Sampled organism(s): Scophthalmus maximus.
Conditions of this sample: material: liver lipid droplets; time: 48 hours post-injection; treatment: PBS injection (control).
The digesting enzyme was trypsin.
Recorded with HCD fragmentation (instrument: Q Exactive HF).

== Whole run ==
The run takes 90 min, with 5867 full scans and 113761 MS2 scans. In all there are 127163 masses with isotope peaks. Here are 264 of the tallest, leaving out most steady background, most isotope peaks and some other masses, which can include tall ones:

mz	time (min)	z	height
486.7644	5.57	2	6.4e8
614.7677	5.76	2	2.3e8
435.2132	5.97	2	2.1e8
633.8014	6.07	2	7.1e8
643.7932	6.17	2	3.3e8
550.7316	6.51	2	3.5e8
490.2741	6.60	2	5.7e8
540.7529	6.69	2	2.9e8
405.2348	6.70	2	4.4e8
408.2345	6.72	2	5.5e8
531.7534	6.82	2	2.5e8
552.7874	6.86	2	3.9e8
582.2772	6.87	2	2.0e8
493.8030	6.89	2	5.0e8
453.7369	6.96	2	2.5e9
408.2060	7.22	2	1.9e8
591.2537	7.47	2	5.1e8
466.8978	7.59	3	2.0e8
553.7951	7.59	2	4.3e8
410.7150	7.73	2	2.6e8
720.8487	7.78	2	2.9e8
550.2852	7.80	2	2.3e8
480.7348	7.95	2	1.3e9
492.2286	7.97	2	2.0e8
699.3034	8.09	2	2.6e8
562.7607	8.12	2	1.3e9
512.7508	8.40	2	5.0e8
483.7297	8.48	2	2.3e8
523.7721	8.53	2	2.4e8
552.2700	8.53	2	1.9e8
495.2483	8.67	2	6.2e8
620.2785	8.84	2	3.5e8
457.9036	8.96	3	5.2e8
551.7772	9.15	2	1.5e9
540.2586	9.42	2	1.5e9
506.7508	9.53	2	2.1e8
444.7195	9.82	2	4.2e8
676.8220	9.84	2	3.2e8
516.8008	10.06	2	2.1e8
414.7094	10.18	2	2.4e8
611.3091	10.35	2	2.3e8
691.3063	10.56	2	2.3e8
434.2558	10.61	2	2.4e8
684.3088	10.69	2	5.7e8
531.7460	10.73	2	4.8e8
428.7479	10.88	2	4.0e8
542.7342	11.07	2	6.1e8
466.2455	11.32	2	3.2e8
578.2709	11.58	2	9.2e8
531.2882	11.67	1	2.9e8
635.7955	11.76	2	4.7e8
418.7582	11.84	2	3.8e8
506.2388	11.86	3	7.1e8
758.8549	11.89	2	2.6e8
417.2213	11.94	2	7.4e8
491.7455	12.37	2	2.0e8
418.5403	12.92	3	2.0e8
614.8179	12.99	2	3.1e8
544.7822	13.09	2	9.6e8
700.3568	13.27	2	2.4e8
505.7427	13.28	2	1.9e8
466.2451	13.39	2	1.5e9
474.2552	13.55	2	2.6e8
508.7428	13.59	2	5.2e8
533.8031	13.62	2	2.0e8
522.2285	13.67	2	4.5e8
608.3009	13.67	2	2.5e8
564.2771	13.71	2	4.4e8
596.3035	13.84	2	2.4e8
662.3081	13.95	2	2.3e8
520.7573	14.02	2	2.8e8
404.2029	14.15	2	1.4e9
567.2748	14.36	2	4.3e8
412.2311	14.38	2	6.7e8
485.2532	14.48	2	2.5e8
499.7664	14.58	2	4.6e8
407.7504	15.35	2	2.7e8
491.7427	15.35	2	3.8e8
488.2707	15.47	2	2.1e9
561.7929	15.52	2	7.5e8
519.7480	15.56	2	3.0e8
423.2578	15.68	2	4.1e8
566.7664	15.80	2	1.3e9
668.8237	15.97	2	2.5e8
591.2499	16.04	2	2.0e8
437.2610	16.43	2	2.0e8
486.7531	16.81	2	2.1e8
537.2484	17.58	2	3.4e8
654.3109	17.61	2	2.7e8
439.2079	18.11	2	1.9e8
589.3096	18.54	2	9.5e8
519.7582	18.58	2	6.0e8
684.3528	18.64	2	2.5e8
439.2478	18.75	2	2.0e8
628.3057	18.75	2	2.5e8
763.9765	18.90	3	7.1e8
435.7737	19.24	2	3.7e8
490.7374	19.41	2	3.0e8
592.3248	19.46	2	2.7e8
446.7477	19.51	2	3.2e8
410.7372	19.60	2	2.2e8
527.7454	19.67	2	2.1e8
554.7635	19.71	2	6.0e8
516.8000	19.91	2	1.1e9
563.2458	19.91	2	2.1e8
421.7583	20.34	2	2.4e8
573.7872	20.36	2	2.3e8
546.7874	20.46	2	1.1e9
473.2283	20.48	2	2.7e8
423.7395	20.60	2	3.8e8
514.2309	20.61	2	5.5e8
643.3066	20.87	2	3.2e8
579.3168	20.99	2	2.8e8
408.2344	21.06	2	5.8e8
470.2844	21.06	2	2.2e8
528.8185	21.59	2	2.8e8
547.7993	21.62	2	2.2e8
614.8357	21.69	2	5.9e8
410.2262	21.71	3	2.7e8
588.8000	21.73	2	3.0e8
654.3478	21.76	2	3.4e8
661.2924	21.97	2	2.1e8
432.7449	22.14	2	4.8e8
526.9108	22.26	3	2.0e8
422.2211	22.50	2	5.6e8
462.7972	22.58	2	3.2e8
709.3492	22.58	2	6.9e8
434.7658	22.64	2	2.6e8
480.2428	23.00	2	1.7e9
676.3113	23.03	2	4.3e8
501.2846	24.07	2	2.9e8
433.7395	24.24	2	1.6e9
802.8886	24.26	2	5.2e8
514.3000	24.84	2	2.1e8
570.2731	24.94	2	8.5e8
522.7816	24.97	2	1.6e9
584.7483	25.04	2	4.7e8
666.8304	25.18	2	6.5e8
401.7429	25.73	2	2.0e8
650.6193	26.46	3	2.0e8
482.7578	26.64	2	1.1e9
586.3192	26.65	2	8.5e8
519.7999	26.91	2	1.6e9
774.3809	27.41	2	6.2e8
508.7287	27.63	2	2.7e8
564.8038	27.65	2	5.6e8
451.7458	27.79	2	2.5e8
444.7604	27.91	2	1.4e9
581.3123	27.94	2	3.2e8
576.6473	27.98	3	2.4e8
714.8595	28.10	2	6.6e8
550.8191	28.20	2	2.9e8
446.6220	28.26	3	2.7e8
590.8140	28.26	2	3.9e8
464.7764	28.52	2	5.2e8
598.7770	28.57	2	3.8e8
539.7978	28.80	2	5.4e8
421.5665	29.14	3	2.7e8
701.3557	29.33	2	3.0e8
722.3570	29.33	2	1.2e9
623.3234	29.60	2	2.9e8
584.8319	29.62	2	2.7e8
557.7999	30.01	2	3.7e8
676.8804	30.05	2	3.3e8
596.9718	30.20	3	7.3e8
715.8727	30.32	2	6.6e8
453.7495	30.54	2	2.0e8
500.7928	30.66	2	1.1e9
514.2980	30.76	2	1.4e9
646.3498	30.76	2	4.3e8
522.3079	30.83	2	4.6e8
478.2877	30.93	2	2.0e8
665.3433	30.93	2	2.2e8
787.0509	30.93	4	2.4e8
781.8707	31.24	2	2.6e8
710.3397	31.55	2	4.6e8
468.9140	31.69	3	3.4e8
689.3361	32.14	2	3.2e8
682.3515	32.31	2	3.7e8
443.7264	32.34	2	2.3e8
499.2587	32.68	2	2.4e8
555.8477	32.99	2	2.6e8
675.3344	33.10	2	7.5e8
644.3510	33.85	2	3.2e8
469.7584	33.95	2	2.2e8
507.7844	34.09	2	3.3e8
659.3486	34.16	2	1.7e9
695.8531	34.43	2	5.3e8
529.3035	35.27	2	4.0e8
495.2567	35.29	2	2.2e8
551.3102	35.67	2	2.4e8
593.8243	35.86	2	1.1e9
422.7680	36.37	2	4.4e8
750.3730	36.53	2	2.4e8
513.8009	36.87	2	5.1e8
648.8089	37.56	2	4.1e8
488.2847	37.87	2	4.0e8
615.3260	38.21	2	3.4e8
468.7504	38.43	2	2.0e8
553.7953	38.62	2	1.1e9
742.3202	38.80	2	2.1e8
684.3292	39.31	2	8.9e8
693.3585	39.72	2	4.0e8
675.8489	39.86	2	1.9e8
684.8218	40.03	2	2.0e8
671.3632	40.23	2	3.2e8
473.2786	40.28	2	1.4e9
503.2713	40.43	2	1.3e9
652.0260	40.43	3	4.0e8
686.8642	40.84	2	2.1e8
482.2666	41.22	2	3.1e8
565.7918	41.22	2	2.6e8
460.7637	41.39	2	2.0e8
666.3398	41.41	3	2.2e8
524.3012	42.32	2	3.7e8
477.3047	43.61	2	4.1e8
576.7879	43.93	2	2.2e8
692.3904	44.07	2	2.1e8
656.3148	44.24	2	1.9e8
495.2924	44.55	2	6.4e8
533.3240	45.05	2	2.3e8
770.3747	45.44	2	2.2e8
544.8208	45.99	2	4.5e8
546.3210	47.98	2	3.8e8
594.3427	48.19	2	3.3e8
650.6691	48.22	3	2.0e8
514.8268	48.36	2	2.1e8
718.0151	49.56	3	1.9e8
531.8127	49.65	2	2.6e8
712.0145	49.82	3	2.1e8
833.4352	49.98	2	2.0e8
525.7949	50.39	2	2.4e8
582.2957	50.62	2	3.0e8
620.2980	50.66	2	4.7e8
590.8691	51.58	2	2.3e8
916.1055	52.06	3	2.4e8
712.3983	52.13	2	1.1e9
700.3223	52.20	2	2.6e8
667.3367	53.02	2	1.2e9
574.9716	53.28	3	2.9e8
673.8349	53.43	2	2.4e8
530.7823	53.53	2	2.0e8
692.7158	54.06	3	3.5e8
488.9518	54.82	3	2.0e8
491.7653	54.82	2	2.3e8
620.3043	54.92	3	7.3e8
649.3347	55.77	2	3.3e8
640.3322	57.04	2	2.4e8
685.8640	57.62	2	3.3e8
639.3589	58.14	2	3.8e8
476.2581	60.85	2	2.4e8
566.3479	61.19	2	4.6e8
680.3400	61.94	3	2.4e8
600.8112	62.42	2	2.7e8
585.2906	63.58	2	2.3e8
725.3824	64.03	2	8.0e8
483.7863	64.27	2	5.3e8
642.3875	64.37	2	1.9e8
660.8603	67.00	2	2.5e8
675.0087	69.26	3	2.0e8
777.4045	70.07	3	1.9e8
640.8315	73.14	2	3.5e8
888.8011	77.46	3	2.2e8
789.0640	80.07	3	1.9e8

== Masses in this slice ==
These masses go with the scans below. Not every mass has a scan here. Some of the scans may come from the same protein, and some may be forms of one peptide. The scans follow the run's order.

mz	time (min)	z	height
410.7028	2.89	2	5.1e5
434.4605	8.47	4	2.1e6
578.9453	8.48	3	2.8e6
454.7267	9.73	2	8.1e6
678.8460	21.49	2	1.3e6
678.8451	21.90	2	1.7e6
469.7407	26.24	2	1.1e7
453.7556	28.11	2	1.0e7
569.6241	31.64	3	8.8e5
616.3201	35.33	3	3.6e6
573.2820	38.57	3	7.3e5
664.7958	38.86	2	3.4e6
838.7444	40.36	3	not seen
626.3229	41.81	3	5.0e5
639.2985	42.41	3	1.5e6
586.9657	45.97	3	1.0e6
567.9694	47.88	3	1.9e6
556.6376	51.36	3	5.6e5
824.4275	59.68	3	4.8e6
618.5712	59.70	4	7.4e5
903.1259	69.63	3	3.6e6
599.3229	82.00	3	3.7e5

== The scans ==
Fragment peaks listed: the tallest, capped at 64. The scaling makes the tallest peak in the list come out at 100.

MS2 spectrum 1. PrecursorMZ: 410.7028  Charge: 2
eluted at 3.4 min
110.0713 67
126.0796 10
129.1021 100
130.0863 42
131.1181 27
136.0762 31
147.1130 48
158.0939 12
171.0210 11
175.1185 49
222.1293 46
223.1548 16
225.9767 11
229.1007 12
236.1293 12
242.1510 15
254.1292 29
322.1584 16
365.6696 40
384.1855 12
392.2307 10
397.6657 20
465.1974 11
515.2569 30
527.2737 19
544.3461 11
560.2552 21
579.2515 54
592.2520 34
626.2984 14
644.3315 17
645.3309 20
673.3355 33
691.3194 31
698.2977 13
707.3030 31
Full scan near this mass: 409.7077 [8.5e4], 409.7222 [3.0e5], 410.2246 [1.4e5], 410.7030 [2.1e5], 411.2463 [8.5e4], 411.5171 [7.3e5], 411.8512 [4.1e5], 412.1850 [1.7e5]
Best match: none found

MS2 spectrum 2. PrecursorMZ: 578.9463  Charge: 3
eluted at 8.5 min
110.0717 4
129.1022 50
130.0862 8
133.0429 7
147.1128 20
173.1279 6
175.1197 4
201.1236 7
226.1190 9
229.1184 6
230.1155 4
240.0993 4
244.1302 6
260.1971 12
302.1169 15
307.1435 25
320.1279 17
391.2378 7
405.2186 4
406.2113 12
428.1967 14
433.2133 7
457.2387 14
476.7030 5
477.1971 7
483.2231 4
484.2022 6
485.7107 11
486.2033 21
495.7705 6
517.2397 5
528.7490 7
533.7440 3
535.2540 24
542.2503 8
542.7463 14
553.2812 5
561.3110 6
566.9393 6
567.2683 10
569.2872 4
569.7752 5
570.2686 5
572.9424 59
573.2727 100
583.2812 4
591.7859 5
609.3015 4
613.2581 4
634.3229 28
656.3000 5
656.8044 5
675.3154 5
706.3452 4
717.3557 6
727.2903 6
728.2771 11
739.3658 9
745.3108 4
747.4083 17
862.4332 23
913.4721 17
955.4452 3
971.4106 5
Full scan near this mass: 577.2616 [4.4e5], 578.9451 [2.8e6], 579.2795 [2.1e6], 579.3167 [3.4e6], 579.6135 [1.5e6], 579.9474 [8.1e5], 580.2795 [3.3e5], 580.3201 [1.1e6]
Best match: QEKDEDKDLVEVC[Carbamidomethyl]K [0.99]
Protein: Nuclear transcription factor Y subunit beta (F2P81_018626, A0A6A4SEF3)
Matched peaks:
  129.1022 y(1)-H2O
  130.0862 y(1)-NH3
  133.0429 imm. C(cam)
  147.1128 y(1)
  201.1236 int(DL-CO)
  229.1184 int(DL)
  230.1155 a(2)
  240.0993 b(2)-H2O
  244.1302 int(KD)
  307.1435 y(2)
  406.2113 y(3)
  428.1967 b(7)-H2O^2
  483.2231 b(4)-H2O
  484.2022 b(4)-NH3
  485.7107 b(8)-H2O^2
  486.2033 b(8)-NH3^2
  495.7705 y(8)^2
  517.2397 y(4)-H2O
  535.2540 y(4)
  542.2503 b(9)-H2O^2
  542.7463 b(9)-NH3^2
  553.2812 y(9)^2
  572.9424 precursor-H2O^3
  573.2727 precursor-NH3^3
  591.7859 b(10)-H2O^2
  634.3229 y(5)
  656.8044 b(11)-NH3^2
  675.3154 y(11)^2
  727.2903 b(6)-H2O
  728.2771 b(6)-NH3
  739.3658 y(12)^2
  747.4083 y(6)
  862.4332 y(7)

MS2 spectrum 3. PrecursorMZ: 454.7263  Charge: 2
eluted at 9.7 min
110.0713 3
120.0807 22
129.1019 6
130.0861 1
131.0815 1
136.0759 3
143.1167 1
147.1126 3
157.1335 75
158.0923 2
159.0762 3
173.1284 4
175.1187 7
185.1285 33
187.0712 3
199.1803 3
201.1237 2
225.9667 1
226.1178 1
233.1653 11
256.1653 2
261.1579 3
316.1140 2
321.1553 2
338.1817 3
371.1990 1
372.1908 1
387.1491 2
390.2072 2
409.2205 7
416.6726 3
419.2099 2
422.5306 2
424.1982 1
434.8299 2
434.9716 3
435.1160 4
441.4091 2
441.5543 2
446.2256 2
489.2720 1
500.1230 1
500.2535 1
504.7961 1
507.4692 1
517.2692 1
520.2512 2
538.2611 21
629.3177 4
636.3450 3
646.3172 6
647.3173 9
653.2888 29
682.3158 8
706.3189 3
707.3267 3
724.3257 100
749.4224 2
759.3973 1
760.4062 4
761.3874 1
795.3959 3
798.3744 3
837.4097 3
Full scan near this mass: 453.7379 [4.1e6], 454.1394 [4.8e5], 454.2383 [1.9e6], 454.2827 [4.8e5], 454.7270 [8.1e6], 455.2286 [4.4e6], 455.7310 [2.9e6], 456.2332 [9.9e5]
Best match: ALADFEDK [0.45]
Protein: Putative serine/threonine-protein phosphatase 6 regulatory ankyrin repeat subunit A-like (SMAX5B_009638, A0A2U9D4D7), if the peptide is right
Matched peaks:
  120.0807 imm. F
  130.0861 y(1)-NH3
  147.1126 y(1)
  157.1335 a(2)
  185.1285 b(2)
  256.1653 b(3)
  371.1990 b(4)
  419.2099 y(7)^2
  500.2535 b(5)-H2O
  520.2512 y(4)-H2O
  538.2611 y(4)
  647.3173 b(6)
  653.2888 y(5)
  706.3189 y(6)-H2O
  724.3257 y(6)
  837.4097 y(7)

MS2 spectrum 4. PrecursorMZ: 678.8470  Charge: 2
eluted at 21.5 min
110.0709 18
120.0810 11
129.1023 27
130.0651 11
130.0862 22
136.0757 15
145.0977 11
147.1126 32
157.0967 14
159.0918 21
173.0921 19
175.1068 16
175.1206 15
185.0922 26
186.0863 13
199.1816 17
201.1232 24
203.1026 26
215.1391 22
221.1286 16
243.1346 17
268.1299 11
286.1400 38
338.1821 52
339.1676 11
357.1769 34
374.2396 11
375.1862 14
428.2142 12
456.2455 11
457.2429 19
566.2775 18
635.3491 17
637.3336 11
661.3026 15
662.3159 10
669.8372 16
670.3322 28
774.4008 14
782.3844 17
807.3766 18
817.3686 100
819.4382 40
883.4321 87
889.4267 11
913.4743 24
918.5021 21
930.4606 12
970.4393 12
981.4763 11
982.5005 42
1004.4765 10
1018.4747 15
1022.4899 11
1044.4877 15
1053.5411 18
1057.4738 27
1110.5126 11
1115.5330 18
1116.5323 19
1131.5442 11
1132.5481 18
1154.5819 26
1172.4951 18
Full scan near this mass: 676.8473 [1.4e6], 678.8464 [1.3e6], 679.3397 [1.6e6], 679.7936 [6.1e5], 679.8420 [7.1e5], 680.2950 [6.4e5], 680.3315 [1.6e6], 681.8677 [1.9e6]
Best match: TTTAVTM[Oxidation]FNAGVK [0.99]
Protein: Peptidase M20 domain containing 1, tandem duplicate 1 (pm20d1.2, A0A8D3BVX3)
Matched peaks:
  120.0810 imm. F
  129.1023 y(1)-H2O
  130.0862 y(1)-NH3
  147.1126 y(1)
  175.1068 a(2)
  185.0922 b(2)-H2O
  203.1026 b(2)
  286.1400 b(3)-H2O
  357.1769 b(4)-H2O
  374.2396 y(4)
  375.1862 b(4)
  456.2455 b(5)-H2O
  635.3491 y(6)
  669.8372 precursor-H2O^2
  670.3322 precursor-NH3^2
  782.3844 y(7)
  819.4382 y(8)-CH4SO
  883.4321 y(8)
  918.5021 y(9)-CH4SO
  982.5005 y(9)
  1053.5411 y(10)
  1154.5819 y(11)
Looks chimeric with: ELANLPETEGER, charge 2, m/z 679.33; its peaks: y(1) 175.1206, b(2) 243.1346, b(4) 428.2142, y(7) 817.3686, y(9) 1044.4877, y(10) 1115.5330

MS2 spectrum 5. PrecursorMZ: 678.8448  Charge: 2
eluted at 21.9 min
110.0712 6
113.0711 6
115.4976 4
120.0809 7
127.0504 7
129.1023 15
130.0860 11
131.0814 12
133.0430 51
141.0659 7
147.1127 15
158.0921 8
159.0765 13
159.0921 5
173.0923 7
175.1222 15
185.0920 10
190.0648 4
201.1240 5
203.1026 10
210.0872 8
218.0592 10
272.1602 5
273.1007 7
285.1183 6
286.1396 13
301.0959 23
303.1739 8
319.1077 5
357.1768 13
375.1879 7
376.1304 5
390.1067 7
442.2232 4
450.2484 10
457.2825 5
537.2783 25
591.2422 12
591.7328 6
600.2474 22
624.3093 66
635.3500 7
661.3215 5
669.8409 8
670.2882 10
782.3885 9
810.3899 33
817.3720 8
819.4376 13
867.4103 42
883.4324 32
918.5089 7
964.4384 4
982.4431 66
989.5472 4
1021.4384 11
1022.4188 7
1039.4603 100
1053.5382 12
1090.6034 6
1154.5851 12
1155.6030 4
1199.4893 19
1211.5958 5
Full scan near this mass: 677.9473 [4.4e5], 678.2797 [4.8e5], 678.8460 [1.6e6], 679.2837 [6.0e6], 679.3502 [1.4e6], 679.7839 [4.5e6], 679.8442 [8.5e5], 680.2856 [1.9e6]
The same precursor as scan 4 and at about the same time. Recurring here: that scan's b(2), b(4), y(1), y(6), y(7), y(8), y(10) and y(11).
Best match: TTTAVTM[Oxidation]FNAGVK [0.99]
Protein: Peptidase M20 domain containing 1, tandem duplicate 1 (pm20d1.2, A0A8D3BVX3)
Matched peaks:
  120.0809 imm. F
  129.1023 y(1)-H2O
  130.0860 y(1)-NH3
  147.1127 y(1)
  185.0920 b(2)-H2O
  203.1026 b(2)
  286.1396 b(3)-H2O
  357.1768 b(4)-H2O
  375.1879 b(4)
  442.2232 y(8)^2
  635.3500 y(6)
  669.8409 precursor-H2O^2
  782.3885 y(7)
  819.4376 y(8)-CH4SO
  883.4324 y(8)
  918.5089 y(9)-CH4SO
  989.5472 y(10)-CH4SO
  1053.5382 y(10)
  1154.5851 y(11)

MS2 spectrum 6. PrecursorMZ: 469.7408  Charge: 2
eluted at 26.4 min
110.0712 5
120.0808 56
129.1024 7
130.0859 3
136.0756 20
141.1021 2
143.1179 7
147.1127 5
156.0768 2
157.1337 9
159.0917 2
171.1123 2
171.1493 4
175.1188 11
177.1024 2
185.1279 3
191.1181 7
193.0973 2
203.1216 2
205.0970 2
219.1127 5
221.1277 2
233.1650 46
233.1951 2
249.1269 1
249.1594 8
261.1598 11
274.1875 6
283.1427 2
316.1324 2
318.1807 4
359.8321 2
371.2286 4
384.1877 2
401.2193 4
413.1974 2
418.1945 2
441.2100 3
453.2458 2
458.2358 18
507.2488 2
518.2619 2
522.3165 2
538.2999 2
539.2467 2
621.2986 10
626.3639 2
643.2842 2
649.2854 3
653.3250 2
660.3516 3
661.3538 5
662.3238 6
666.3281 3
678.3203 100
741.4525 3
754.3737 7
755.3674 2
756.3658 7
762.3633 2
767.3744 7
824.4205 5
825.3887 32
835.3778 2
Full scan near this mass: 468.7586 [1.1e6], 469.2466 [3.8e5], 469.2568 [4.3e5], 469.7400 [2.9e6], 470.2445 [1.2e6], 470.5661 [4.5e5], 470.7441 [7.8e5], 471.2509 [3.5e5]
Best match: LFGYGPER [0.99]
Protein: Peptidase M20 domain containing 1, tandem duplicate 1 (pm20d1.2, A0A8D3BVX3)
Matched peaks:
  120.0808 imm. F
  136.0756 imm. Y
  175.1188 y(1)
  177.1024 int(FG-CO)
  205.0970 int(FG)
  233.1650 a(2)
  261.1598 b(2)
  318.1807 b(3)
  384.1877 y(3)-NH3
  413.1974 y(7)^2
  441.2100 y(4)-NH3
  458.2358 y(4)
  621.2986 y(5)
  678.3203 y(6)
  825.3887 y(7)

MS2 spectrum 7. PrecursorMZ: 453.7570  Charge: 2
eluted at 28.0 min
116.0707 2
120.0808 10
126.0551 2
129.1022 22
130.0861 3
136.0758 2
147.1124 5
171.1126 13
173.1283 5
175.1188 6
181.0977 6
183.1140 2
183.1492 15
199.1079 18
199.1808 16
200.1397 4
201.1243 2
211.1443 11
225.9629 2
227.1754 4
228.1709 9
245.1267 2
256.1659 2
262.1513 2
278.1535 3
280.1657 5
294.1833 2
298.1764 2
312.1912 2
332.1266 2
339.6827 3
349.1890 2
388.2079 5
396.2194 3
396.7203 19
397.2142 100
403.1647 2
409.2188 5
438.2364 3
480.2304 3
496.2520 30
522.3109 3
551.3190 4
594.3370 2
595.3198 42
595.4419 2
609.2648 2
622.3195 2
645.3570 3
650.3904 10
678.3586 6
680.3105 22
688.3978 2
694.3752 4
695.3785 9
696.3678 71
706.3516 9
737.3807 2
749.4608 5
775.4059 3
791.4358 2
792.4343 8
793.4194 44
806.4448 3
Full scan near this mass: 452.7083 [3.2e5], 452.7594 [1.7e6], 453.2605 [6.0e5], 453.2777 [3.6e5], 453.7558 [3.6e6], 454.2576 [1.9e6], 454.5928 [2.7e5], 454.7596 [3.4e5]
Best match: IPTVSFSR [0.99]
Protein: Peptidase M20 domain containing 1, tandem duplicate 1 (pm20d1.2, A0A8D3BVX3)
Matched peaks:
  120.0808 imm. F
  171.1126 int(PT-CO)
  173.1283 int(TV-CO)
  175.1188 y(1)
  181.0977 int(PT-H2O)
  183.1140 int(TV-H2O)
  183.1492 a(2)
  199.1079 int(PT)
  201.1243 int(TV)
  211.1443 b(2)
  245.1267 y(2)-NH3
  262.1513 y(2)
  280.1657 int(PTV-H2O)
  294.1833 b(3)-H2O
  298.1764 int(PTV)
  312.1912 b(3)
  339.6827 y(6)-H2O^2
  388.2079 y(7)-H2O^2
  397.2142 y(7)^2
  409.2188 y(3)
  496.2520 y(4)
  595.3198 y(5)
  645.3570 b(6)
  678.3586 y(6)-H2O
  696.3678 y(6)
  775.4059 y(7)-H2O
  793.4194 y(7)

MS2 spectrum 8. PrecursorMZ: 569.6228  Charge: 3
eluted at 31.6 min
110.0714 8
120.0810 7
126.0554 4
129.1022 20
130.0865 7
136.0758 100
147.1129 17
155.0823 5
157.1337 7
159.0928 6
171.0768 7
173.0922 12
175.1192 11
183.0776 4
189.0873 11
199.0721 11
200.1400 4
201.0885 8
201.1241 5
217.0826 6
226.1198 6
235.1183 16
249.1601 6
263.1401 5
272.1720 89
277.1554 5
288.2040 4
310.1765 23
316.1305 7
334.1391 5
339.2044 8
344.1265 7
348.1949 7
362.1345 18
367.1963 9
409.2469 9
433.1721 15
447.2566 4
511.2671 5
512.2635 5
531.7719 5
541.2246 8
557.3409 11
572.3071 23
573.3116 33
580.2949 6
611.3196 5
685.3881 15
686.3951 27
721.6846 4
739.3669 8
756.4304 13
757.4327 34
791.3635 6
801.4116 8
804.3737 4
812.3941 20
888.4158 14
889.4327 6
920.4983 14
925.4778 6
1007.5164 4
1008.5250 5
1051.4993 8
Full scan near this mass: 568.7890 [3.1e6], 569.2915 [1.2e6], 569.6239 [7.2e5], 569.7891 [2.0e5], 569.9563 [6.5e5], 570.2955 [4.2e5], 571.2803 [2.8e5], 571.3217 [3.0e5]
Best match: EAALYPHLPQEADPR [0.99]
Protein: Protein ref(2)P (F2P81_008473, A0A6A4T7C8)
Matched peaks:
  110.0714 imm. H
  136.0758 imm. Y
  173.0922 a(2)
  175.1192 y(1)
  183.0776 b(2)-H2O
  201.0885 b(2)
  272.1720 y(2)
  339.2044 int(LPQ)
  348.1949 int(ALY)
  367.1963 b(4)-H2O
  511.2671 int(LYPH)
  531.7719 y(9)^2
  541.2246 int(PQEAD)
  580.2949 y(10)^2
  812.3941 y(7)
  925.4778 y(8)

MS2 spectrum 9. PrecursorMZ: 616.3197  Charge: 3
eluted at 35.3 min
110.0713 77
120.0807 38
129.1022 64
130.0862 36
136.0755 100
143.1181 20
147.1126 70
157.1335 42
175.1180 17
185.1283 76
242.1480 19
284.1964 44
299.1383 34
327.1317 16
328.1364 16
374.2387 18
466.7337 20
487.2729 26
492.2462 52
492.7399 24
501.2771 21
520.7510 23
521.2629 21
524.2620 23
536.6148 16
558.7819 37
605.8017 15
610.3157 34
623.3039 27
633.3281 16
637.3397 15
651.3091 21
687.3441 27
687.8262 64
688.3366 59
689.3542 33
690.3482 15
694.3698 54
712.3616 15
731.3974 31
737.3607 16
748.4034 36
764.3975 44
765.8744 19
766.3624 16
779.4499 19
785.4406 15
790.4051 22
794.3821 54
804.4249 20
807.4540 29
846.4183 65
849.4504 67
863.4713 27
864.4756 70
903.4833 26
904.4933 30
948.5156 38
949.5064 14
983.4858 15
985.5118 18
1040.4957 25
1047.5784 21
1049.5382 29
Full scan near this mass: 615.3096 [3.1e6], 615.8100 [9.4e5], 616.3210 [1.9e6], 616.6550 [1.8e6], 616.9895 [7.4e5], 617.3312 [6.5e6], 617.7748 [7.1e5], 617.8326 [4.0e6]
Best match: RGFYIGLGHDEEVGGLK [0.99]
Protein: Peptidase M20 domain containing 1, tandem duplicate 1 (pm20d1.2, A0A8D3BVX3)
Matched peaks:
  110.0713 imm. H
  120.0807 imm. F
  129.1022 y(1)-H2O
  130.0862 y(1)-NH3
  136.0755 imm. Y
  147.1126 y(1)
  374.2387 y(4)
  492.2462 y(9)^2
  501.2771 b(9)^2
  520.7510 y(10)^2
  524.2620 b(4)
  558.7819 b(10)^2
  605.8017 y(12)^2
  610.3157 precursor-H2O^3
  623.3039 b(11)^2
  637.3397 b(5)
  687.8262 b(12)^2
  694.3698 b(6)
  731.3974 y(7)
  737.3607 b(13)^2
  765.8744 b(14)^2
  794.3821 b(15)^2
  807.4540 b(7)
  846.4183 y(8)
  864.4756 b(8)
  983.4858 y(9)
  1040.4957 y(10)
Looks chimeric with: IAVVTGAVM[Oxidation]GIGK, charge 2, m/z 616.36; its peaks: b(2) 185.1283, b(3) 284.1964, y(8) 748.4034, y(9) 849.4504, y(10) 948.5156

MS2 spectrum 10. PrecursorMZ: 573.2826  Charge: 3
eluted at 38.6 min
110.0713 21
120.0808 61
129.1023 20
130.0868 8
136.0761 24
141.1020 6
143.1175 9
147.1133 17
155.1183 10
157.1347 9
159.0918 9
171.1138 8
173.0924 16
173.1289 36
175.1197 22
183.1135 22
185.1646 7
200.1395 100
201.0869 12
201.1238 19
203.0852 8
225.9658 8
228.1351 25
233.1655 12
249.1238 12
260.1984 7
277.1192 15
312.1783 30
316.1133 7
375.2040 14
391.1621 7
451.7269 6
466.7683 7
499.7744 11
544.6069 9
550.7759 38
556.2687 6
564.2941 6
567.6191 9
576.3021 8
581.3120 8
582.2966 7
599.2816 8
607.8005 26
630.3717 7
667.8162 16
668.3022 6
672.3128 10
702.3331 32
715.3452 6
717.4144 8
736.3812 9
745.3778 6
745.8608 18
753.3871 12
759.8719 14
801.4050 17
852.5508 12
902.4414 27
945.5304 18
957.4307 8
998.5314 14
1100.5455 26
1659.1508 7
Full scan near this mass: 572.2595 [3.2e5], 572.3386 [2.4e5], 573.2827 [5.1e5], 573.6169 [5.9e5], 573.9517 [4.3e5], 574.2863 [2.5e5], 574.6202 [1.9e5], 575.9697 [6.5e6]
Best match: NLFENPTTVQFDHR [0.99]
Protein: Cytochrome c oxidase assembly protein COX15-like (cox15, A0A8D2ZQ72)
Matched peaks:
  110.0713 imm. H
  120.0808 imm. F
  173.1289 int(TV-CO)
  175.1197 y(1)
  183.1135 int(TV-H2O)
  200.1395 a(2)
  201.1238 int(TV)
  228.1351 b(2)
  249.1238 int(FE-CO)
  277.1192 int(FE)
  312.1783 y(2)
  375.2040 b(3)
  391.1621 int(FEN)
  451.7269 y(7)^2
  550.7759 y(9)^2
  556.2687 y(4)-H2O
  599.2816 y(10)-NH3^2
  607.8005 y(10)^2
  672.3128 y(11)^2
  702.3331 y(5)
  715.3452 b(6)
  745.8608 y(12)^2
  801.4050 y(6)
  902.4414 y(7)
  1100.5455 y(9)

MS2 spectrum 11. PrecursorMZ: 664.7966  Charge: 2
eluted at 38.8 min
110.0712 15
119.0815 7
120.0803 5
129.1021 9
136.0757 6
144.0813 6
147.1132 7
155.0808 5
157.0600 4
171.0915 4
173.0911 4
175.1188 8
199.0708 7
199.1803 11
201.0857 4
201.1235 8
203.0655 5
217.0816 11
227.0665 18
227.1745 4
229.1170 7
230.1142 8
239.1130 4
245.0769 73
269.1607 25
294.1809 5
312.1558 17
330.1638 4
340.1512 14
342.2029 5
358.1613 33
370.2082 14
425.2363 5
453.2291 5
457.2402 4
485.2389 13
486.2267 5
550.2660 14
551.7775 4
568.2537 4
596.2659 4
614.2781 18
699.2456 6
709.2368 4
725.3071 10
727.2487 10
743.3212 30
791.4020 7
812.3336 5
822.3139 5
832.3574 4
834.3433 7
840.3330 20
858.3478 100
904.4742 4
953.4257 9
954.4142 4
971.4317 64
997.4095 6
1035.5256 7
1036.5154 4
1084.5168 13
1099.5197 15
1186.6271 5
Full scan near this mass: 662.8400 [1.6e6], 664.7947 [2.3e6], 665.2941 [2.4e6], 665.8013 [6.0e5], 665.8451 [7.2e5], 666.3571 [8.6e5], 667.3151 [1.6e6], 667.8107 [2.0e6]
Best match: EDILDEEDTHL [0.99]
Protein: Nuclear transcription factor Y subunit beta (F2P81_018626, A0A6A4SEF3)
Matched peaks:
  110.0712 imm. H
  199.1803 int(IL-CO)
  201.1235 int(DI-CO)
  217.0816 a(2)
  227.0665 b(2)-H2O
  227.1745 int(IL)
  229.1170 int(DI)
  239.1130 int(TH)
  245.0769 b(2)
  269.1607 y(2)
  330.1638 a(3)
  340.1512 b(3)-H2O
  342.2029 int(DIL)
  358.1613 b(3)
  370.2082 y(3)
  485.2389 y(4)
  596.2659 y(5)-H2O
  614.2781 y(5)
  725.3071 y(6)-H2O
  743.3212 y(6)
  840.3330 y(7)-H2O
  858.3478 y(7)
  953.4257 y(8)-H2O
  971.4317 y(8)
  1084.5168 y(9)

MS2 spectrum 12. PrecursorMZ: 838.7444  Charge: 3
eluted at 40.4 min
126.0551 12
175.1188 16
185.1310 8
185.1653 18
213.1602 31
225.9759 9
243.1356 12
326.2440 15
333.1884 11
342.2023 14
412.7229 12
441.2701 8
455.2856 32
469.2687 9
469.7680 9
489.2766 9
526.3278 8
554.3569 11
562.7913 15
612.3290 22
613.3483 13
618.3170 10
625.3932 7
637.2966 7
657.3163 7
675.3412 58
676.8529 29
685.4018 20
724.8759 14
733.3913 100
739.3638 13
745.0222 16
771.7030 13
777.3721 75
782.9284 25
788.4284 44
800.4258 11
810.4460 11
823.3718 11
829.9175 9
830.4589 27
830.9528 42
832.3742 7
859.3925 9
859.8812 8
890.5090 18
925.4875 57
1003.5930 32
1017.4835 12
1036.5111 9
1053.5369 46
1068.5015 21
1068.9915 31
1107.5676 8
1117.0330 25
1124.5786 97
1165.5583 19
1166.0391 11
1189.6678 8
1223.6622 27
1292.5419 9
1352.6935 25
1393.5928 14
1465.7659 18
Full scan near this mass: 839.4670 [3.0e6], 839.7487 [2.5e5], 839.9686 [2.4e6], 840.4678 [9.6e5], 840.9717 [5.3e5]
Best match: LAPPPALHPNITC[Carbamidomethyl]DGC[Carbamidomethyl]DGPVVGTR [0.90]
Protein: Protein ref(2)P (F2P81_008473, A0A6A4T7C8)
Matched peaks:
  175.1188 y(1)
  185.1310 b(2)
  333.1884 y(3)
  685.4018 y(7)
  745.0222 y(21)^3
  777.3721 y(22)^3
  800.4258 y(8)
  859.3925 y(16)^2
  1017.4835 y(10)
  1068.5015 y(20)^2
  1117.0330 y(21)^2
  1165.5583 y(22)^2
  1292.5419 y(12)
  1393.5928 y(13)

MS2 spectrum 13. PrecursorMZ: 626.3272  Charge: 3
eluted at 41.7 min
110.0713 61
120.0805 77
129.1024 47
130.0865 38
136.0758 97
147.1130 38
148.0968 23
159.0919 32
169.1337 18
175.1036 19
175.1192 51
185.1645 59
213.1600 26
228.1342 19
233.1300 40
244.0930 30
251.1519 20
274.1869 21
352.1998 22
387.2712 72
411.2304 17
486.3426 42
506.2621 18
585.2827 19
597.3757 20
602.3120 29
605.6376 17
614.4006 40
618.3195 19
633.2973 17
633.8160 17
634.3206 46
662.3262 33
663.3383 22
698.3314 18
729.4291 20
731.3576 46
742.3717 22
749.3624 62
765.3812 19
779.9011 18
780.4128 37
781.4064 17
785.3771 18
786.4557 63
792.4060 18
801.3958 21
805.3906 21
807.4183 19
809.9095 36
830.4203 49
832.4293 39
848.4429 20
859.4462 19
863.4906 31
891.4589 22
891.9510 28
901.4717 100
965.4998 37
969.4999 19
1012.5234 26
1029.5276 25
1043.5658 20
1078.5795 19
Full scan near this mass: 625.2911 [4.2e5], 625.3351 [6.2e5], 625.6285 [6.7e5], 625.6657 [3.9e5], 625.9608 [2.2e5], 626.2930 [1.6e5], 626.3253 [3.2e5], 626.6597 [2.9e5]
Best match: TLHFYSVQDGDQVLVR [0.90]
Protein: Tubulin-specific chaperone E (SMAX5B_021186, A0A2U9BLQ3)
Matched peaks:
  110.0713 imm. H
  120.0805 imm. F
  136.0758 imm. Y
  175.1192 y(1)
  185.1645 int(VL-CO)
  213.1600 int(VL)
  228.1342 int(VQ)
  244.0930 int(QD)
  251.1519 int(LH)
  274.1869 y(2)
  352.1998 b(3)
  387.2712 y(3)
  486.3426 y(4)
  506.2621 y(9)-H2O^2
  597.3757 y(5)-NH3
  614.4006 y(5)
  662.3262 b(5)
  729.4291 y(6)
  731.3576 b(6)-H2O
  749.3624 b(6)
  786.4557 y(7)
  830.4203 b(7)-H2O
  848.4429 b(7)
  901.4717 y(8)
  1012.5234 y(9)-NH3
  1029.5276 y(9)

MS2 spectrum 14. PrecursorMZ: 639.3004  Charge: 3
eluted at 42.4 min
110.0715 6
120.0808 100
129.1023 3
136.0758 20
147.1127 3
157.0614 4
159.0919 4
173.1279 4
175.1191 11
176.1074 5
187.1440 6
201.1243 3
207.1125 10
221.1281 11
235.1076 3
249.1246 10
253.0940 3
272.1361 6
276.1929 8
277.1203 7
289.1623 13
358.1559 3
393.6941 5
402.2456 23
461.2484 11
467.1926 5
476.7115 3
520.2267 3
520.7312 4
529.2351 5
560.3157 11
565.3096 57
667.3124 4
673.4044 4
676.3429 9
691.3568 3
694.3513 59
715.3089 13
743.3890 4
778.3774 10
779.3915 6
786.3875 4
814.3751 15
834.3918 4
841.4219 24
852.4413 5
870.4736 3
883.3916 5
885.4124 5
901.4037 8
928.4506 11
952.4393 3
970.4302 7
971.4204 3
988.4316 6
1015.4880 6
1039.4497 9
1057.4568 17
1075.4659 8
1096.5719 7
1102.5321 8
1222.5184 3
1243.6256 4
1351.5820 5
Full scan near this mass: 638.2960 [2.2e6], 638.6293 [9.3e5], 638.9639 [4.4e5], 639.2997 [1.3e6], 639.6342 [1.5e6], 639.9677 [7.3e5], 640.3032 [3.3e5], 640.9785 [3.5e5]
Best match: FTVDHDVSSSFEYLNR [0.99]
Protein: Protein ref(2)P (F2P81_008473, A0A6A4T7C8)
Matched peaks:
  110.0715 imm. H
  120.0808 imm. F
  136.0758 imm. Y
  173.1279 int(TV-CO)
  175.1191 y(1)
  201.1243 int(TV)
  207.1125 int(SF-CO)
  221.1281 a(2)
  235.1076 int(SF)
  249.1246 b(2)
  253.0940 int(DH)
  272.1361 y(2)-NH3
  277.1203 int(FE)
  289.1623 y(2)
  358.1559 b(6)^2
  402.2456 y(3)
  467.1926 int(VDHD)
  529.2351 b(10)-H2O^2
  565.3096 y(4)
  676.3429 y(5)-H2O
  694.3513 y(5)
  715.3089 b(6)
  814.3751 b(7)
  834.3918 y(14)^2
  841.4219 y(6)
  883.3916 b(8)-H2O
  901.4037 b(8)
  928.4506 y(7)
  970.4302 b(9)-H2O
  988.4316 b(9)
  1015.4880 y(8)
  1057.4568 b(10)-H2O
  1075.4659 b(10)
  1102.5321 y(9)
  1351.5820 b(12)
Looks chimeric with: RPTELVSSPEFIVGGATR, charge 3, m/z 639.35; its peaks: y(5) 461.2484, y(6) 560.3157, y(7) 673.4044, b(8) 870.4736, b(10) 1096.5719, b(11) 1243.6256

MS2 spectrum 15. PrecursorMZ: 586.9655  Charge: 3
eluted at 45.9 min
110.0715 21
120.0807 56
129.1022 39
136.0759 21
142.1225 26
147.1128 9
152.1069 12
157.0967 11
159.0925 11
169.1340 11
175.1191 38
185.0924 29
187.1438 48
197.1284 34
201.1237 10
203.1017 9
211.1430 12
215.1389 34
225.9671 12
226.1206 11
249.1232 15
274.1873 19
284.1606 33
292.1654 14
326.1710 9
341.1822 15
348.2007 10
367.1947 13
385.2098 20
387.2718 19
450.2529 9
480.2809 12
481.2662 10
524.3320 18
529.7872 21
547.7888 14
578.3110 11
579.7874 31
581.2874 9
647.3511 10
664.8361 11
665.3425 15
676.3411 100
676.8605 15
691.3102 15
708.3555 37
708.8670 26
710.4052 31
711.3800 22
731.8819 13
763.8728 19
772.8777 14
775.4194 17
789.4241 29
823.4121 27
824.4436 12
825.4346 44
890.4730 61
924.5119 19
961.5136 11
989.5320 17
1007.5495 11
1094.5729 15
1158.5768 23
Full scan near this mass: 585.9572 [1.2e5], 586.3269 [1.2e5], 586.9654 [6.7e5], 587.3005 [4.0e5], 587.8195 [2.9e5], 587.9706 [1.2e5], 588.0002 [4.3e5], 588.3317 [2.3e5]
Best match: LTESGLSM[Oxidation]VDWHLVR [0.99]
Protein: Cytochrome c oxidase assembly protein COX15-like (cox15, A0A8D2ZQ72)
Matched peaks:
  110.0715 imm. H
  159.0925 imm. W
  175.1191 y(1)
  187.1438 a(2)
  197.1284 b(2)-H2O
  215.1389 b(2)
  274.1873 y(2)
  326.1710 b(3)-H2O
  387.2718 y(3)
  524.3320 y(4)
  547.7888 y(9)-CH4SO^2
  579.7874 y(9)^2
  581.2874 precursor-NH3^3
  664.8361 y(11)^2
  665.3425 y(11)^2 iso1
  708.3555 y(12)^2
  710.4052 y(5)
  763.8728 y(13)-H2O^2
  772.8777 y(13)^2
  823.4121 y(14)^2
  825.4346 y(6)
  924.5119 y(7)
  1094.5729 y(9)-CH4SO
  1158.5768 y(9)

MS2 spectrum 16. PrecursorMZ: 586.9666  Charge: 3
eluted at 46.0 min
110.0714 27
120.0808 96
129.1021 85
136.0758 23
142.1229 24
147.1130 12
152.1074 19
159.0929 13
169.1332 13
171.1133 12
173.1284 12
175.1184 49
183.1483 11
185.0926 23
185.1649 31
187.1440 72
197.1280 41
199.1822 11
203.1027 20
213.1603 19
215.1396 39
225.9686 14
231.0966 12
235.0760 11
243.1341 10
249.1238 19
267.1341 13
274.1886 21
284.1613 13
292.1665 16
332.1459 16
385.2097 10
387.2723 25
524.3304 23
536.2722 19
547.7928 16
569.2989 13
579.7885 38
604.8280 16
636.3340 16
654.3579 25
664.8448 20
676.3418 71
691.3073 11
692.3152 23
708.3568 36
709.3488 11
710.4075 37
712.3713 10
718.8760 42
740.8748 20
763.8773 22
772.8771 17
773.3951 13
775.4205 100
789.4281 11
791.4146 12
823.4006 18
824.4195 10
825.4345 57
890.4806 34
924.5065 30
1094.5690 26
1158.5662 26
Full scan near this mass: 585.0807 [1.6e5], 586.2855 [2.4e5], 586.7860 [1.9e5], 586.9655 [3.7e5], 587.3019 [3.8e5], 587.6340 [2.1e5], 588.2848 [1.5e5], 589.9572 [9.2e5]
The same precursor as scan 15 and at about the same time. The peaks in common include scan 15's y(6), y(7), y(9), y(9)^2, y(11)^2, y(12)^2, y(13)^2 and y(14)^2.
Best match: LTESGLSM[Oxidation]VDWHLVR [0.99]
Protein: Cytochrome c oxidase assembly protein COX15-like (cox15, A0A8D2ZQ72)
Matched peaks:
  110.0714 imm. H
  159.0929 imm. W
  175.1184 y(1)
  187.1440 a(2)
  197.1280 b(2)-H2O
  215.1396 b(2)
  274.1886 y(2)
  387.2723 y(3)
  524.3304 y(4)
  536.2722 y(8)^2
  547.7928 y(9)-CH4SO^2
  579.7885 y(9)^2
  636.3340 y(10)^2
  664.8448 y(11)^2
  708.3568 y(12)^2
  710.4075 y(5)
  740.8748 y(13)-CH4SO^2
  763.8773 y(13)-H2O^2
  772.8771 y(13)^2
  823.4006 y(14)^2
  825.4345 y(6)
  924.5065 y(7)
  1094.5690 y(9)-CH4SO
  1158.5662 y(9)

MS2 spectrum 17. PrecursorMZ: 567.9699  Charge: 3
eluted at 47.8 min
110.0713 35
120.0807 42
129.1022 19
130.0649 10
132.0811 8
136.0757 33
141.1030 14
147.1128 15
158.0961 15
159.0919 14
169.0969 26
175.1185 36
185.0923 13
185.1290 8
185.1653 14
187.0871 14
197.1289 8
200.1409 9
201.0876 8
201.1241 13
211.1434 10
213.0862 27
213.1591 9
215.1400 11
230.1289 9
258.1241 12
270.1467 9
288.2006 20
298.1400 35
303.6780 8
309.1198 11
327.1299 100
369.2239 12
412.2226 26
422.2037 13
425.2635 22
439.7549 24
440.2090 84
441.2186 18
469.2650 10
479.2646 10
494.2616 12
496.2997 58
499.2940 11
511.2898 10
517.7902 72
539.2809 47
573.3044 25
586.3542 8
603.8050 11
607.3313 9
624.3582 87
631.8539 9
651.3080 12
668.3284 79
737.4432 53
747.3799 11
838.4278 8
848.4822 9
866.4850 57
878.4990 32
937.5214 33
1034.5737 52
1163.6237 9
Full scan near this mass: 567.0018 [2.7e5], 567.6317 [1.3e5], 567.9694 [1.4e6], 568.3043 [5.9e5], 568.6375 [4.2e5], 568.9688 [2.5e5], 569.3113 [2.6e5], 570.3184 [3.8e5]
Best match: DNVLPSHAEVHVNLR at M+2 [0.45]
Protein: Peptidase M20 domain containing 1, tandem duplicate 1 (pm20d1.2, A0A8D3BVX3), if the peptide is right
Matched peaks:
  110.0713 imm. H
  175.1185 y(1)
  288.2006 y(2)
  369.2239 y(6)^2
  469.2650 y(8)^2
  511.2898 a(5)
  539.2809 b(5)
  737.4432 y(6)
  848.4822 y(7)-H2O
  866.4850 y(7)
  937.5214 y(8)

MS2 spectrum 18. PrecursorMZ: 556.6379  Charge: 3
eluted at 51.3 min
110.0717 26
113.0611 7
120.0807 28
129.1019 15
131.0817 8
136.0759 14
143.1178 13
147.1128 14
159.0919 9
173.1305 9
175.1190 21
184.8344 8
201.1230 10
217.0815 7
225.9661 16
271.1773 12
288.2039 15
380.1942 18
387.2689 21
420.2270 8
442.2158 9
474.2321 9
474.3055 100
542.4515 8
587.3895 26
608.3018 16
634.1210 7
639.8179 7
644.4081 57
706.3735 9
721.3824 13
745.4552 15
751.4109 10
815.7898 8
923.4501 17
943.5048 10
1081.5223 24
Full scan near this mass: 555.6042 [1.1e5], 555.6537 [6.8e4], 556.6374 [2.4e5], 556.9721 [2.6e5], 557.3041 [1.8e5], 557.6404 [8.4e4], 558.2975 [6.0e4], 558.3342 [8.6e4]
Best match: LEHLDLSDTGLSVIR [0.99]
Protein: Tubulin-specific chaperone E (SMAX5B_021186, A0A2U9BLQ3)
Matched peaks:
  110.0717 imm. H
  173.1305 int(LS-CO)
  175.1190 y(1)
  201.1230 int(LS)
  217.0815 int(DT)
  271.1773 y(2)-NH3
  288.2039 y(2)
  380.1942 b(3)
  387.2689 y(3)
  474.3055 y(4)
  587.3895 y(5)
  608.3018 b(5)
  644.4081 y(6)
  721.3824 b(6)
  745.4552 y(7)
  923.4501 b(8)
  1081.5223 b(10)

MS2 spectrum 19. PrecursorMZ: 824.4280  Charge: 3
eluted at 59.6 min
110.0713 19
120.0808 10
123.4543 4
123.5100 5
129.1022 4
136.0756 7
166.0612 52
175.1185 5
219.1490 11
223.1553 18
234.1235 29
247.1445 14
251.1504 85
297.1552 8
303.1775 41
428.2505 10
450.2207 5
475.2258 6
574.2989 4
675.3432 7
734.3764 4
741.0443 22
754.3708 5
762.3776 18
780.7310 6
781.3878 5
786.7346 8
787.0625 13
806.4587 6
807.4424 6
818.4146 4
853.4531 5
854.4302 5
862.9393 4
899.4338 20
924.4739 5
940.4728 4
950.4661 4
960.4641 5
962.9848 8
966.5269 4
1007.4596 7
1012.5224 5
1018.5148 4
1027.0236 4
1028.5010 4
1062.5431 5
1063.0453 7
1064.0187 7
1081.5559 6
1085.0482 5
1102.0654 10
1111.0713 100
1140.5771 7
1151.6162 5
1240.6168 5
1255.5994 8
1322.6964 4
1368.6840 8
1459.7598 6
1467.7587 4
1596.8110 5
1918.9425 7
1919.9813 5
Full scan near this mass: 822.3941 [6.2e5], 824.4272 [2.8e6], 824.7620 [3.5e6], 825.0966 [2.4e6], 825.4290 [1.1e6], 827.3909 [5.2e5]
Best match: IHPAQSLQEVLDQIHSTVGDQR [0.99]
Protein: Peptidase M20 domain containing 1, tandem duplicate 1 (pm20d1.2, A0A8D3BVX3)
Matched peaks:
  110.0713 imm. H
  175.1185 y(1)
  223.1553 a(2)
  251.1504 b(2)
  297.1552 int(PAQ)
  303.1775 y(2)
  450.2207 y(8)^2
  475.2258 y(4)
  574.2989 y(5)
  675.3432 y(6)
  734.3764 y(13)^2
  741.0443 y(20)^3
  762.3776 y(7)
  786.7346 y(21)^3
  787.0625 y(21)^3 iso1
  818.4146 precursor-H2O^3
  854.4302 y(15)-NH3^2
  862.9393 y(15)^2
  899.4338 y(8)
  940.4728 b(17)-H2O^2
  962.9848 y(17)^2
  1012.5224 y(9)
  1018.5148 b(19)-H2O^2
  1027.0236 y(18)^2
  1062.5431 y(19)^2
  1063.0453 y(19)^2 iso1
  1085.0482 b(20)^2
  1102.0654 y(20)-H2O^2
  1111.0713 y(20)^2
  1140.5771 y(10)
  1255.5994 y(11)
  1368.6840 y(12)
  1459.7598 b(13)
  1467.7587 y(13)
  1596.8110 y(14)

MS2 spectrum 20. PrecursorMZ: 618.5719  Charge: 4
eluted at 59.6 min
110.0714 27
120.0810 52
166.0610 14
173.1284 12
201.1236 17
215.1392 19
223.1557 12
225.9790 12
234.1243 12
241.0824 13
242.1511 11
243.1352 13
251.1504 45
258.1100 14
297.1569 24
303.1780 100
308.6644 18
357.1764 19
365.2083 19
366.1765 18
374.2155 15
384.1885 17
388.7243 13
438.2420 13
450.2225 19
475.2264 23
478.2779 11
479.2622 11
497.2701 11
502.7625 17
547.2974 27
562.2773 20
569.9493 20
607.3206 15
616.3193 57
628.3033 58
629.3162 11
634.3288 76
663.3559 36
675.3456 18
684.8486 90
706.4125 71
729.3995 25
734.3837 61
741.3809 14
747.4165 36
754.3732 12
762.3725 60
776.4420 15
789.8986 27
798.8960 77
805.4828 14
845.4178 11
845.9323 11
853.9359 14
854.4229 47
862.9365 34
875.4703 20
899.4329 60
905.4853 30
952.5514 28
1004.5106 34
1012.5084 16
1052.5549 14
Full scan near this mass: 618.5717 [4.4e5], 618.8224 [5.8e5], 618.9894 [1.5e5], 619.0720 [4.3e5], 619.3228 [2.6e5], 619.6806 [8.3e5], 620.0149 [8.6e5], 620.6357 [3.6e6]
The same neutral mass as scan 19, at another charge and at about the same time. Shared peaks include scan 19's y(4), y(6), y(7), y(8), y(8)^2, y(9), y(13)^2 and y(15)^2.
Best match: IHPAQSLQEVLDQIHSTVGDQR [0.99]
Protein: Peptidase M20 domain containing 1, tandem duplicate 1 (pm20d1.2, A0A8D3BVX3)
Matched peaks:
  110.0714 imm. H
  173.1284 int(SL-CO)
  201.1236 int(SL)
  223.1557 a(2)
  242.1511 int(LQ)
  251.1504 b(2)
  258.1100 int(QE)
  297.1569 int(PAQ)
  303.1780 y(2)
  308.6644 b(6)-H2O^2
  357.1764 int(QEV)
  365.2083 b(7)-H2O^2
  374.2155 b(7)^2
  384.1885 int(PAQS)
  438.2420 b(8)^2
  450.2225 y(8)^2
  475.2264 y(4)
  497.2701 int(PAQSL)
  502.7625 b(9)^2
  547.2974 b(5)
  562.2773 y(10)-NH3^2
  616.3193 b(6)-H2O
  628.3033 y(11)^2
  634.3288 b(6)
  675.3456 y(6)
  684.8486 y(12)^2
  729.3995 b(7)-H2O
  734.3837 y(13)^2
  747.4165 b(7)
  762.3725 y(7)
  789.8986 y(14)-H2O^2
  798.8960 y(14)^2
  853.9359 y(15)-H2O^2
  854.4229 y(15)-NH3^2
  862.9365 y(15)^2
  875.4703 b(8)
  899.4329 y(8)
  1004.5106 b(9)
  1012.5084 y(9)

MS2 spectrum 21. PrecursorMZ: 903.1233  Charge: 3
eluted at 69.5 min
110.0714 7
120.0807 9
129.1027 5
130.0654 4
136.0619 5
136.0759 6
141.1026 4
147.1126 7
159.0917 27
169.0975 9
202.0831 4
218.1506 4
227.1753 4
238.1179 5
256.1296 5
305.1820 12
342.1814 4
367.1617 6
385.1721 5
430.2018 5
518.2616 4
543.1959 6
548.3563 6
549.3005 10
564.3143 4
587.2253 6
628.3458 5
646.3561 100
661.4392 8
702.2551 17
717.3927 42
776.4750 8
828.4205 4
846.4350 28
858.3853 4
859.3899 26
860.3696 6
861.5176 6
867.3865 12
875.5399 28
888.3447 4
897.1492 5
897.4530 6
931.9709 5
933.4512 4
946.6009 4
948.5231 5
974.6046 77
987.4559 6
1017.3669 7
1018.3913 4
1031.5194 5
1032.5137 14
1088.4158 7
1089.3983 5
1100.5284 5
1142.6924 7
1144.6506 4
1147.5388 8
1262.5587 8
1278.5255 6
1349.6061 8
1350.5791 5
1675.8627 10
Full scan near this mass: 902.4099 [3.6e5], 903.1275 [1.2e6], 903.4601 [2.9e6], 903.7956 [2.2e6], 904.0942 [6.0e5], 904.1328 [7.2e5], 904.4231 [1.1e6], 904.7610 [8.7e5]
Best match: LLLAHIDVVPASESDDWEAPPFSAK [0.99]
Protein: Peptidase M20 domain containing 1, tandem duplicate 1 (pm20d1.2, A0A8D3BVX3)
Matched peaks:
  110.0714 imm. H
  120.0807 imm. F
  129.1027 y(1)-H2O
  141.1026 int(PA-CO)
  147.1126 y(1)
  159.0917 imm. W
  169.0975 int(PA)
  218.1506 y(2)
  227.1753 b(2)
  238.1179 int(PAS-H2O)
  256.1296 int(PAS)
  305.1820 y(3)
  342.1814 int(PPF)
  385.1721 int(PASE)
  548.3563 b(5)
  549.3005 y(5)
  628.3458 y(6)-H2O
  646.3561 y(6)
  661.4392 b(6)
  717.3927 y(7)
  828.4205 y(8)-H2O
  846.4350 y(8)
  858.3853 y(16)-H2O^2
  867.3865 y(16)^2
  875.5399 b(8)
  897.4530 precursor-NH3^3
  974.6046 b(9)
  1031.5194 b(19)^2
  1032.5137 y(9)
  1142.6924 b(11)
  1147.5388 y(10)
  1262.5587 y(11)
  1349.6061 y(12)
  1675.8627 b(16)

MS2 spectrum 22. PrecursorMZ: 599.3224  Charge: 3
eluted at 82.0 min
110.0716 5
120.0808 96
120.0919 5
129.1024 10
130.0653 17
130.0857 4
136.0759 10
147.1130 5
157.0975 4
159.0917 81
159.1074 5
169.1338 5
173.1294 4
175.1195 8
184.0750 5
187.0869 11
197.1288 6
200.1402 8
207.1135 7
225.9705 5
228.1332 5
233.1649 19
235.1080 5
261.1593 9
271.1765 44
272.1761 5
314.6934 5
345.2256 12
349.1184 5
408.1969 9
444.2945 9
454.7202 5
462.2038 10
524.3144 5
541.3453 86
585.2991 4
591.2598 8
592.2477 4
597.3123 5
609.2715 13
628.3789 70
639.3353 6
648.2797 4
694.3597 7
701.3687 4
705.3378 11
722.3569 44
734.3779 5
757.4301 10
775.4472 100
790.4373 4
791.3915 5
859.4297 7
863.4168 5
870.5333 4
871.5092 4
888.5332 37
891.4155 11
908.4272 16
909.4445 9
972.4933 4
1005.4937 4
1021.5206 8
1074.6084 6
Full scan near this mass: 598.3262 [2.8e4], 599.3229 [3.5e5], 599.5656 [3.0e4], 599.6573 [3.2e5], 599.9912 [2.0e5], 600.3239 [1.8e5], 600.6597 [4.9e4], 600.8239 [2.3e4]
Best match: FIM[Oxidation]SNLWLFSPVLGR [0.99]
Protein: Peptidase M20 domain containing 1, tandem duplicate 1 (pm20d1.2, A0A8D3BVX3)
Matched peaks:
  120.0808 imm. F
  159.0917 imm. W
  169.1338 int(PV-CO)
  175.1195 y(1)
  197.1288 int(PV)
  200.1402 int(NL-CO)
  207.1135 int(FS-CO)
  228.1332 int(NL)
  233.1649 a(2)
  235.1080 int(FS)
  261.1593 b(2)
  271.1765 y(5)^2
  314.6934 y(6)^2
  345.2256 y(3)
  349.1184 int(M[Oxidation]SN)
  408.1969 b(3)
  444.2945 y(4)
  462.2038 int(IM[Oxidation]SN)
  541.3453 y(5)
  591.2598 b(5)-H2O
  592.2477 b(5)-NH3
  609.2715 b(5)
  628.3789 y(6)
  694.3597 a(6)
  722.3569 b(6)
  757.4301 y(7)-H2O
  775.4472 y(7)
  871.5092 y(8)-NH3
  888.5332 y(8)
  891.4155 b(7)-NH3
  908.4272 b(7)
  1021.5206 b(8)
  1074.6084 y(9)

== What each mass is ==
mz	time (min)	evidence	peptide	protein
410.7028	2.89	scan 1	unknown	-
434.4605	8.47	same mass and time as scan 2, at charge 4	QEKDEDKDLVEVC[Carbamidomethyl]K	Nuclear transcription factor Y subunit beta (A0A6A4SEF3)
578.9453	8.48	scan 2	QEKDEDKDLVEVC[Carbamidomethyl]K	Nuclear transcription factor Y subunit beta (A0A6A4SEF3)
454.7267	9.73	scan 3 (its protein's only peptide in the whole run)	ALADFEDK (only a guess)	Putative serine/threonine-protein phosphatase 6 regulatory ankyrin repeat subunit A-like (A0A2U9D4D7), if the peptide is right (rests on one peptide)
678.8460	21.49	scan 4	TTTAVTM[Oxidation]FNAGVK	pm20d1.2
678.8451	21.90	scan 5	TTTAVTM[Oxidation]FNAGVK	pm20d1.2
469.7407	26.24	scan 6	LFGYGPER	pm20d1.2
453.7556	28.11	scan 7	IPTVSFSR	pm20d1.2
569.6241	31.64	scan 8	EAALYPHLPQEADPR	Protein ref(2)P (A0A6A4T7C8)
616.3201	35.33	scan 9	RGFYIGLGHDEEVGGLK	pm20d1.2
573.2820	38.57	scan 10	NLFENPTTVQFDHR	cox15
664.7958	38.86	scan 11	EDILDEEDTHL	Nuclear transcription factor Y subunit beta (A0A6A4SEF3)
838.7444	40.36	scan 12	LAPPPALHPNITC[Carbamidomethyl]DGC[Carbamidomethyl]DGPVVGTR	Protein ref(2)P (A0A6A4T7C8)
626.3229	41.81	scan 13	TLHFYSVQDGDQVLVR	Tubulin-specific chaperone E (A0A2U9BLQ3)
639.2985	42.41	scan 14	FTVDHDVSSSFEYLNR	Protein ref(2)P (A0A6A4T7C8)
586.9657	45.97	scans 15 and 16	LTESGLSM[Oxidation]VDWHLVR	cox15
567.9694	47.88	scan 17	DNVLPSHAEVHVNLR at M+2 (only a guess)	pm20d1.2, if the peptide is right
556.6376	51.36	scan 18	LEHLDLSDTGLSVIR	Tubulin-specific chaperone E (A0A2U9BLQ3)
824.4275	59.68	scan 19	IHPAQSLQEVLDQIHSTVGDQR	pm20d1.2
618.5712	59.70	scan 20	IHPAQSLQEVLDQIHSTVGDQR	pm20d1.2
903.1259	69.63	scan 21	LLLAHIDVVPASESDDWEAPPFSAK	pm20d1.2
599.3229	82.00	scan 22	FIM[Oxidation]SNLWLFSPVLGR	pm20d1.2

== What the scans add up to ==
- Scans 2 and 11: 2 peptides of Nuclear transcription factor Y subunit beta (F2P81_018626, A0A6A4SEF3). These scans cover residues 581-594 and 735-745 of its 745 residues.
- Scans 4, 5, 6, 7, 9, 19, 20, 21 and 22: 7 peptides of Peptidase M20 domain containing 1, tandem duplicate 1 (pm20d1.2, A0A8D3BVX3). These scans cover residues 79-86, 139-163, 200-216, 305-312, 328-342, 356-368 and 384-405 of its 526 residues. Scan 17 may belong here too.
- Scans 8, 12 and 14: 3 peptides of Protein ref(2)P (F2P81_008473, A0A6A4T7C8). These scans cover residues 332-347, 403-426 and 606-620 of its 669 residues.
- Scans 10, 15 and 16: 2 peptides of Cytochrome c oxidase assembly protein COX15-like (cox15, A0A8D2ZQ72). These scans cover residues 96-110 and 318-331 of its 414 residues.
- Scans 13 and 18: 2 peptides of Tubulin-specific chaperone E (SMAX5B_021186, A0A2U9BLQ3). These scans cover residues 243-257 and 476-491 of its 493 residues.